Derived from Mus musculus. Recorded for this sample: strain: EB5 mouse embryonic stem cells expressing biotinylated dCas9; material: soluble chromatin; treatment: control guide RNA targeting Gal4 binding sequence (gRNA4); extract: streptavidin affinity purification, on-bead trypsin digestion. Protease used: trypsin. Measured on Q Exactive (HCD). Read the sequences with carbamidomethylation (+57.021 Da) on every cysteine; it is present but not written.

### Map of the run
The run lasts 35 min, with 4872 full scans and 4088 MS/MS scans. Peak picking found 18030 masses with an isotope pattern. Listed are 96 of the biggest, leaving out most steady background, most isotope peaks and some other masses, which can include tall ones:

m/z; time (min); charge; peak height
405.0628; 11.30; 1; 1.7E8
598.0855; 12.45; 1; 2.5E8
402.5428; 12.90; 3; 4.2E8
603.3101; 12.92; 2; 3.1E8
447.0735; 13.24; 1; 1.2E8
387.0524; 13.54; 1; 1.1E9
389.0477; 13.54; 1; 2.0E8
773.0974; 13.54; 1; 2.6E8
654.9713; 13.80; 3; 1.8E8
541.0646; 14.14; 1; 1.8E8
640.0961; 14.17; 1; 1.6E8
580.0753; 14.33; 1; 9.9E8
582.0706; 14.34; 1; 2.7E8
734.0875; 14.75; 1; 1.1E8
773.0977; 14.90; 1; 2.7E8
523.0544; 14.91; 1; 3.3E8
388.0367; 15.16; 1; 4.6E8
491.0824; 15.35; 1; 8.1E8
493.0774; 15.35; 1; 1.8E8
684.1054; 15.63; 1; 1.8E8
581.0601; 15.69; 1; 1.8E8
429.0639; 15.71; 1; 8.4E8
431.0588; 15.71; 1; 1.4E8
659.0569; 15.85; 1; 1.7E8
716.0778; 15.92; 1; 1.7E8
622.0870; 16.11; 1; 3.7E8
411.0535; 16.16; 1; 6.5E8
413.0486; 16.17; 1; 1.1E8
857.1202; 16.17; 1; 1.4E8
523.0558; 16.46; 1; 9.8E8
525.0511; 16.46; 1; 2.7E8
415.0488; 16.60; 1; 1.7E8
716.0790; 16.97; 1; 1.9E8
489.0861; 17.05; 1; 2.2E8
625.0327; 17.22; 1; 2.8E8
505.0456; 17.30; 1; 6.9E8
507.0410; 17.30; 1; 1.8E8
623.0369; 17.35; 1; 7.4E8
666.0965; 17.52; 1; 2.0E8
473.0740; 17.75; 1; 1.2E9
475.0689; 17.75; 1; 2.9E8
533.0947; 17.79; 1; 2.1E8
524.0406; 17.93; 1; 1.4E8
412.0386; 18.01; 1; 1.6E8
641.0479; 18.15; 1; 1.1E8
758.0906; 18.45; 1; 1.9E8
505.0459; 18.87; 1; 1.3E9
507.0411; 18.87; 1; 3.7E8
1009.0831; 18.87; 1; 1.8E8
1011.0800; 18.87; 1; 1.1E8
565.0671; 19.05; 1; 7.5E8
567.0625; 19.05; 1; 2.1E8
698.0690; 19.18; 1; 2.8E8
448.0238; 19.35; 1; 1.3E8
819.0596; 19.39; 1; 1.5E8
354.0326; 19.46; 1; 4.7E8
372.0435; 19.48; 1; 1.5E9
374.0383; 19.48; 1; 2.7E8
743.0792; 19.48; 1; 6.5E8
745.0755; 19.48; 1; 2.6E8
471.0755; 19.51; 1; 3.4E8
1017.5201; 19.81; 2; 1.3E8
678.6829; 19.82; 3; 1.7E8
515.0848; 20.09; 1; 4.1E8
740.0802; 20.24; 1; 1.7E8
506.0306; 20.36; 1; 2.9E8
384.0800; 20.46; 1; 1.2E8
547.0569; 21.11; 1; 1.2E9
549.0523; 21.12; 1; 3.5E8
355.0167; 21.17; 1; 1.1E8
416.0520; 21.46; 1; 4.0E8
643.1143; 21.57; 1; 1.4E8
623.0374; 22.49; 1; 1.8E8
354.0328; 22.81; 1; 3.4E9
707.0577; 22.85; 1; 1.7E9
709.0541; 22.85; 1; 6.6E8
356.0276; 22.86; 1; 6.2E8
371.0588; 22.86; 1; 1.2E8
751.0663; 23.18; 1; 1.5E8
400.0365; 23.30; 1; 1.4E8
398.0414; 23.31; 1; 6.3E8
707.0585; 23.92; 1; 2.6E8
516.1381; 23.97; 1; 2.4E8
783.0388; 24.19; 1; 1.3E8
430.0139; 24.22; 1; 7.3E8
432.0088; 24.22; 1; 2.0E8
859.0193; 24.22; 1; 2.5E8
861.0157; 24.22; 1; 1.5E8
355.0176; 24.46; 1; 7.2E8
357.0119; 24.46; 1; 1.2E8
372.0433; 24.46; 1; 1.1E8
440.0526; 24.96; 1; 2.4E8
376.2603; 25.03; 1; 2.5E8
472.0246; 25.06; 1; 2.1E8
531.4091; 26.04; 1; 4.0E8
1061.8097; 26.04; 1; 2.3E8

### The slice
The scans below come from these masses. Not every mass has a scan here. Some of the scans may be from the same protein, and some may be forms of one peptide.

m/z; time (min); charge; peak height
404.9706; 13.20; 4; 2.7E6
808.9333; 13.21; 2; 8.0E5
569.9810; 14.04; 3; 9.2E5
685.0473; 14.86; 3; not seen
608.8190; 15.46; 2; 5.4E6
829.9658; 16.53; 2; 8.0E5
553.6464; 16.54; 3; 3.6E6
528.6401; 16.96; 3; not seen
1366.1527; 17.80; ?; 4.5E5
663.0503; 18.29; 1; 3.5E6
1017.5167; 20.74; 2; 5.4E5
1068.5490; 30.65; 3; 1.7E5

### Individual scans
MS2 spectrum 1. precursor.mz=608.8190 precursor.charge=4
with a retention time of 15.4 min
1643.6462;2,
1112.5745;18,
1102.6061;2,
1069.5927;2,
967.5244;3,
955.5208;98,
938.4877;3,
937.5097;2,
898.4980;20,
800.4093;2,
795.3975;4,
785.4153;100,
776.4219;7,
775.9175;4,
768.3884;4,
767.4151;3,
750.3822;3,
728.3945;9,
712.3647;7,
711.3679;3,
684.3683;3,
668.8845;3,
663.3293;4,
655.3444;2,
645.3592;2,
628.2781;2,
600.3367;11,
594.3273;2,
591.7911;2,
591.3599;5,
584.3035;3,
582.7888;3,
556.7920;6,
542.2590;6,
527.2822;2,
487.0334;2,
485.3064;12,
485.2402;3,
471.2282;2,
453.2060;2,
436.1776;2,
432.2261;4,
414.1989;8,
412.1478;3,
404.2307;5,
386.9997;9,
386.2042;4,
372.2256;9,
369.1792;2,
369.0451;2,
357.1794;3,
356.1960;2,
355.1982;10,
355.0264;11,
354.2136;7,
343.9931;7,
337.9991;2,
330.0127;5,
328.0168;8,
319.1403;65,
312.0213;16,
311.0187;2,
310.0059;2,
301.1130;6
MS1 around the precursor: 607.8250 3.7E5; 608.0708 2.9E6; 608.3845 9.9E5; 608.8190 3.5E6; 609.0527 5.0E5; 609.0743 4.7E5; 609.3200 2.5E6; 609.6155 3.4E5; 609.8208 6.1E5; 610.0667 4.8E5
Interpretation: no confident match

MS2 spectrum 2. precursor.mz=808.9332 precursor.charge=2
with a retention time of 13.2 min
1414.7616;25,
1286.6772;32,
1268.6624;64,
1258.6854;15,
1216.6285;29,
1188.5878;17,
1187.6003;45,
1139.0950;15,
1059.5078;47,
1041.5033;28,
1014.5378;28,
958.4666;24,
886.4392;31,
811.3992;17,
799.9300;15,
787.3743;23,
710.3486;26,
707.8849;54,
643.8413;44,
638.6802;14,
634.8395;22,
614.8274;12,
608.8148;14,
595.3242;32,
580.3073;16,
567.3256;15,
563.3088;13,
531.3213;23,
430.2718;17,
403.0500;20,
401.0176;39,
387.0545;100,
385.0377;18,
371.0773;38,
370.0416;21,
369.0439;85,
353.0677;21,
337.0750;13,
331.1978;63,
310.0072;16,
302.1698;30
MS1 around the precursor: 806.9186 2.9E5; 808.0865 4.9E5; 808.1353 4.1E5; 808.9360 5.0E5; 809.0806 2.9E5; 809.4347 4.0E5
Interpretation: STLVGHDTFTKVKPS - high
Source protein: Streptavidin (P22629, Streptomyces avidinii), a common contaminant
Marked peaks:
1414.7616;25 = b13,
1286.6772;32 = b12,
1268.6624;64 = b12-H2O,
1258.6854;15 = a12,
1216.6285;29 = y11,
1188.5878;17 = ?,
1187.6003;45 = b11,
1139.0950;15 = ?,
1059.5078;47 = b10,
1041.5033;28 = b10-H2O,
1014.5378;28 = ?,
958.4666;24 = b9,
886.4392;31 = ?,
811.3992;17 = b8,
799.9300;15 = precursor-H2O++,
787.3743;23 = ?,
710.3486;26 = b7,
707.8849;54 = b13++,
643.8413;44 = b12++,
638.6802;14 = ?,
634.8395;22 = b12-H2O++,
614.8274;12 = ?,
608.8148;14 = y11++,
595.3242;32 = b6,
580.3073;16 = y10++,
567.3256;15 = a6,
563.3088;13 = ?,
531.3213;23 = ?,
430.2718;17 = y4,
403.0500;20 = ?,
401.0176;39 = ?,
387.0545;100 = ?,
385.0377;18 = ?,
371.0773;38 = ?,
370.0416;21 = ?,
369.0439;85 = ?,
353.0677;21 = ?,
337.0750;13 = ?,
331.1978;63 = y3,
310.0072;16 = ?,
302.1698;30 = b3

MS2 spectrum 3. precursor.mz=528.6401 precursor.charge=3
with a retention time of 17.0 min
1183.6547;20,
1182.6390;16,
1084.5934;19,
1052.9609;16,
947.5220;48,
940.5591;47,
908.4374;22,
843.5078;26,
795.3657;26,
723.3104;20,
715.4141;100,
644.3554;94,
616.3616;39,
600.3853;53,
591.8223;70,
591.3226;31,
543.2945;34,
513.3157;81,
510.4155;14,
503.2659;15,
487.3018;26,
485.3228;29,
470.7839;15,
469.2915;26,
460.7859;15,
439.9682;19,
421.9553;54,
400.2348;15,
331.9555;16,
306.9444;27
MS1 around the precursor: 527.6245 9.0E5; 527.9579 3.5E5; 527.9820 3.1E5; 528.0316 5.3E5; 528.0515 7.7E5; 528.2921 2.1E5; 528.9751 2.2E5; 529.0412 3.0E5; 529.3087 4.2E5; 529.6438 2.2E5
Interpretation: (+43.01)-RVTIMPKDIQLAR - medium
Source protein: Histone H3.2 (H3c2, P84228) (or a close relative), if the peptide is right
Marked peaks:
1183.6547;20 = ?,
1182.6390;16 = ?,
1084.5934;19 = ?,
1052.9609;16 = ?,
947.5220;48 = ?,
940.5591;47 = y8,
908.4374;22 = ?,
843.5078;26 = y7,
795.3657;26 = ?,
723.3104;20 = ?,
715.4141;100 = y6,
644.3554;94 = b5,
616.3616;39 = a5,
600.3853;53 = y5,
591.8223;70 = ?,
591.3226;31 = ?,
543.2945;34 = ?,
513.3157;81 = b4,
510.4155;14 = ?,
503.2659;15 = ?,
487.3018;26 = y4,
485.3228;29 = a4,
470.7839;15 = y8++,
469.2915;26 = y4-H2O,
460.7859;15 = ?,
439.9682;19 = ?,
421.9553;54 = ?,
400.2348;15 = b3,
331.9555;16 = ?,
306.9444;27 = ?

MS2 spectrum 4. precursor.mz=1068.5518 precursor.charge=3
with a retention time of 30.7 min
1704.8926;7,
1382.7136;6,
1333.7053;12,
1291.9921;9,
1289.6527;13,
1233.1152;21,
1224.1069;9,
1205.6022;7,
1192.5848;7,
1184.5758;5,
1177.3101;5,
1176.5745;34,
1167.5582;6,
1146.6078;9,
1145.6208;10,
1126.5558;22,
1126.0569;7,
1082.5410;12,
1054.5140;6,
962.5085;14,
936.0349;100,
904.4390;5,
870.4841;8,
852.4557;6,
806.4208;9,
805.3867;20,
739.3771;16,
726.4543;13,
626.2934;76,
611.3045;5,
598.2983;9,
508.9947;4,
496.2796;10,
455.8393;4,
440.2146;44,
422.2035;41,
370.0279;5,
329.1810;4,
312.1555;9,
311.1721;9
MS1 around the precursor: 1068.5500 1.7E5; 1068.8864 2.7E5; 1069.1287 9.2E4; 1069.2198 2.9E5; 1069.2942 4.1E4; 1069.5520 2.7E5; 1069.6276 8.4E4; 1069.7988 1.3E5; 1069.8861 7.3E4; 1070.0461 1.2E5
Interpretation: INTQ(-17.03)WLLTSGTTEANAWKSTLVGHDTFTK - very low / IN(-17.03)TQWLLTSGTTEANAWKSTLVGHDTFTK - very low
Same sequence; the site is what is uncertain.
Source protein: Streptavidin (P22629, Streptomyces avidinii), a common contaminant, if the peptide is right
Marked peaks, taking the likeliest candidate:
1704.8926;7 = y15,
1382.7136;6 = y25++,
1333.7053;12 = y12,
1291.9921;9 = ?,
1289.6527;13 = y24++,
1233.1152;21 = y23++,
1224.1069;9 = y23-H2O++,
1205.6022;7 = y11,
1192.5848;7 = ?,
1184.5758;5 = ?,
1177.3101;5 = ?,
1176.5745;34 = y22++,
1167.5582;6 = y22-H2O++,
1146.6078;9 = ?,
1145.6208;10 = ?,
1126.5558;22 = ?,
1126.0569;7 = y21++,
1082.5410;12 = y20++,
1054.5140;6 = ?,
962.5085;14 = ?,
936.0349;100 = ?,
904.4390;5 = y8,
870.4841;8 = ?,
852.4557;6 = b7,
806.4208;9 = ?,
805.3867;20 = y7,
739.3771;16 = b6,
726.4543;13 = ?,
626.2934;76 = b5,
611.3045;5 = y5,
598.2983;9 = a5,
508.9947;4 = ?,
496.2796;10 = y4,
455.8393;4 = ?,
440.2146;44 = b4,
422.2035;41 = b4-H2O,
370.0279;5 = ?,
329.1810;4 = b3,
312.1555;9 = b3-NH3,
311.1721;9 = b3-H2O

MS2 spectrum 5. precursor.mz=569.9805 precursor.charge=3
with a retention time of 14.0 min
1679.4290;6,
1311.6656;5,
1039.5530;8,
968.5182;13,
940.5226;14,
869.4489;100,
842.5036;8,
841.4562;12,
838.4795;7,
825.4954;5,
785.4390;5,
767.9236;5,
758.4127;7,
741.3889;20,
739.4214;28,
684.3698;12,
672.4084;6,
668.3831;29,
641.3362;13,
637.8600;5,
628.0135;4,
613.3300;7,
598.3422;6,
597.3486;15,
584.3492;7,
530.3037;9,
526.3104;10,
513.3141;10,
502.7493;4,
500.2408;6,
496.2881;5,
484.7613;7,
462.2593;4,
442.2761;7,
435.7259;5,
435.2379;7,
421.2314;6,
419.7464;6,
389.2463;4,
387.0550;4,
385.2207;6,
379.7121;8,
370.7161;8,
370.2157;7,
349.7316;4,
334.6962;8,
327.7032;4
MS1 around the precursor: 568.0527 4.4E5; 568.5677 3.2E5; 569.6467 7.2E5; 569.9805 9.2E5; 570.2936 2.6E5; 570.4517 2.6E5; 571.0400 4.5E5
Interpretation: VAQAARAAAASPPSRQR - fairly high
Source protein: Uncharacterized protein (Gm9802, Q9D1U8)
Marked peaks:
1679.4290;6 = ?,
1311.6656;5 = ?,
1039.5530;8 = ?,
968.5182;13 = b11,
940.5226;14 = ?,
869.4489;100 = ?,
842.5036;8 = ?,
841.4562;12 = ?,
838.4795;7 = ?,
825.4954;5 = ?,
785.4390;5 = ?,
767.9236;5 = ?,
758.4127;7 = b16-H2O++,
741.3889;20 = ?,
739.4214;28 = b8,
684.3698;12 = ?,
672.4084;6 = ?,
668.3831;29 = b7,
641.3362;13 = ?,
637.8600;5 = ?,
628.0135;4 = ?,
613.3300;7 = ?,
598.3422;6 = ?,
597.3486;15 = b6,
584.3492;7 = ?,
530.3037;9 = ?,
526.3104;10 = ?,
513.3141;10 = ?,
502.7493;4 = ?,
500.2408;6 = ?,
496.2881;5 = ?,
484.7613;7 = b11++,
462.2593;4 = ?,
442.2761;7 = ?,
435.7259;5 = ?,
435.2379;7 = ?,
421.2314;6 = ?,
419.7464;6 = ?,
389.2463;4 = ?,
387.0550;4 = ?,
385.2207;6 = ?,
379.7121;8 = ?,
370.7161;8 = y6++,
370.2157;7 = b4,
349.7316;4 = ?,
334.6962;8 = b7++,
327.7032;4 = ?

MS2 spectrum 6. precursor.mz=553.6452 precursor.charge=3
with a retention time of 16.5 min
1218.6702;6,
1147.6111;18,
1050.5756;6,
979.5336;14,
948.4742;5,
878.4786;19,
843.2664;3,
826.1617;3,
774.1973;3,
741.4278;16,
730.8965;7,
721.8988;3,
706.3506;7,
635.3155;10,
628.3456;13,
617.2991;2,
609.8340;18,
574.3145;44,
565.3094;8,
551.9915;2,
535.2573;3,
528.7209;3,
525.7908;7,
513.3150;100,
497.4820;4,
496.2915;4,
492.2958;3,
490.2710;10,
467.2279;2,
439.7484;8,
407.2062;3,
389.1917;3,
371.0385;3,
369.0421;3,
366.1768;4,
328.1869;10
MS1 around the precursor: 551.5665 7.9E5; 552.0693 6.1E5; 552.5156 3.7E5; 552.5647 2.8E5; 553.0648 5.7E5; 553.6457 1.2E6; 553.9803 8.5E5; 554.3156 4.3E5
Interpretation: VVEIAPATHLDPQLR - high
Source protein: Pyruvate carboxylase, mitochondrial (Pc, Q05920)
Marked peaks:
1218.6702;6 = y11,
1147.6111;18 = y10,
1050.5756;6 = y9,
979.5336;14 = y8,
948.4742;5 = ?,
878.4786;19 = y7,
843.2664;3 = ?,
826.1617;3 = ?,
774.1973;3 = ?,
741.4278;16 = y6,
730.8965;7 = y13++,
721.8988;3 = y13-H2O++,
706.3506;7 = ?,
635.3155;10 = int PATHLD,
628.3456;13 = y5,
617.2991;2 = ?,
609.8340;18 = y11++,
574.3145;44 = y10++,
565.3094;8 = y10-H2O++,
551.9915;2 = ?,
535.2573;3 = ?,
528.7209;3 = ?,
525.7908;7 = y9++,
513.3150;100 = y4,
497.4820;4 = ?,
496.2915;4 = y4-NH3,
492.2958;3 = ?,
490.2710;10 = y8++,
467.2279;2 = int THLD,
439.7484;8 = y7++,
407.2062;3 = int PATH,
389.1917;3 = ?,
371.0385;3 = ?,
369.0421;3 = ?,
366.1768;4 = int HLD,
328.1869;10 = b3

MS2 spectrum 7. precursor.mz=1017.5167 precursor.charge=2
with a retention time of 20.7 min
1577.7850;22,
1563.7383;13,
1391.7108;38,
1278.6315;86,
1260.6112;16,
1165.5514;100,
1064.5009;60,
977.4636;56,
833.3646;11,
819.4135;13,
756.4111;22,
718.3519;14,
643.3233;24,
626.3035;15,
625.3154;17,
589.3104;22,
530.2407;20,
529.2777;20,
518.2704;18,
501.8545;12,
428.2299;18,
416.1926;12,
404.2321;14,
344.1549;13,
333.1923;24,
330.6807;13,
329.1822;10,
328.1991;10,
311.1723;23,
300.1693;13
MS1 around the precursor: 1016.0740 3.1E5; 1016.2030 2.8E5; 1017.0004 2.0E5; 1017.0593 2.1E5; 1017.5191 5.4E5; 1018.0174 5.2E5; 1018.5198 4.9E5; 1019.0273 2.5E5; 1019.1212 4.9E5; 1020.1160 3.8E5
Interpretation: INTQWLLTSGTTEANAWK - high
Source protein: Streptavidin (P22629, Streptomyces avidinii), a common contaminant
Marked peaks:
1577.7850;22 = y14,
1563.7383;13 = ?,
1391.7108;38 = y13,
1278.6315;86 = y12,
1260.6112;16 = y12-H2O,
1165.5514;100 = y11,
1064.5009;60 = y10,
977.4636;56 = y9,
833.3646;11 = ?,
819.4135;13 = y7,
756.4111;22 = b6,
718.3519;14 = y6,
643.3233;24 = b5,
626.3035;15 = b5-NH3,
625.3154;17 = b5-H2O,
589.3104;22 = y5,
530.2407;20 = ?,
529.2777;20 = int TQWL,
518.2704;18 = y4,
501.8545;12 = ?,
428.2299;18 = int QWL,
416.1926;12 = int TQW,
404.2321;14 = y3,
344.1549;13 = int NTQ,
333.1923;24 = y2,
330.6807;13 = ?,
329.1822;10 = b3,
328.1991;10 = ?,
311.1723;23 = b3-H2O,
300.1693;13 = int WL

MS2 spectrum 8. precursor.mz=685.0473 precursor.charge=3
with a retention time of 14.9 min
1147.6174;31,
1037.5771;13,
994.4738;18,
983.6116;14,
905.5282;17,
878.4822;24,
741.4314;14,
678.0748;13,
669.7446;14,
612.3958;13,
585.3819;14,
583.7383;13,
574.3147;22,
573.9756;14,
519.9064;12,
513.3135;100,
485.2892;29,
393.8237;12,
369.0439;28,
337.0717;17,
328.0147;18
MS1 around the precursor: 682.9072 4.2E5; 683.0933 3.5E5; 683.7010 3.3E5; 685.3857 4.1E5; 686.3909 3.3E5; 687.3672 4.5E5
Interpretation: HQKVVEIAPATHLDPQLR with an M+1 precursor - low
Source protein: Pyruvate carboxylase, mitochondrial (Pc, Q05920), if the peptide is right
Marked peaks:
1147.6174;31 = y10,
1037.5771;13 = ?,
994.4738;18 = ?,
983.6116;14 = ?,
905.5282;17 = b8,
878.4822;24 = y7,
741.4314;14 = y6,
678.0748;13 = ?,
669.7446;14 = ?,
612.3958;13 = ?,
585.3819;14 = ?,
583.7383;13 = ?,
574.3147;22 = y10++,
573.9756;14 = ?,
519.9064;12 = ?,
513.3135;100 = y4,
485.2892;29 = ?,
393.8237;12 = ?,
369.0439;28 = ?,
337.0717;17 = ?,
328.0147;18 = ?

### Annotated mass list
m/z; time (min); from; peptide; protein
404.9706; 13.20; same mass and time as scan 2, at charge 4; STLVGHDTFTKVKPS; Streptavidin (P22629) of Streptomyces avidinii, a contaminant
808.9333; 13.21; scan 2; STLVGHDTFTKVKPS; Streptavidin (P22629) of Streptomyces avidinii, a contaminant
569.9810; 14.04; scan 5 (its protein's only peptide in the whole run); VAQAARAAAASPPSRQR; Uncharacterized protein (Q9D1U8) (rests on one peptide)
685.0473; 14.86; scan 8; HQKVVEIAPATHLDPQLR with an M+1 precursor (uncertain); Pc, if the peptide is right
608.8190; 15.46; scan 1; no label; -
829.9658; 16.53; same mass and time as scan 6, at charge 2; VVEIAPATHLDPQLR; Pc
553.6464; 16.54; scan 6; VVEIAPATHLDPQLR; Pc
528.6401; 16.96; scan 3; (+43.01)-RVTIMPKDIQLAR (uncertain); H3c2 (or a close relative), if the peptide is right
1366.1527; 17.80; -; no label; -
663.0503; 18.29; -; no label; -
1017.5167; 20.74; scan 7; INTQWLLTSGTTEANAWK; Streptavidin (P22629) of Streptomyces avidinii, a contaminant
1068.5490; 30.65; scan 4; INTQ(-17.03)WLLTSGTTEANAWKSTLVGHDTFTK (only a guess); Streptavidin (P22629) of Streptomyces avidinii, a contaminant, if the peptide is right

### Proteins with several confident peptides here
- Scans 2 and 7: 2 peptides of Streptavidin (P22629, Streptomyces avidinii), a common contaminant. These scans cover residues 128-160 of its 183 residues. Scan 4 may belong here too.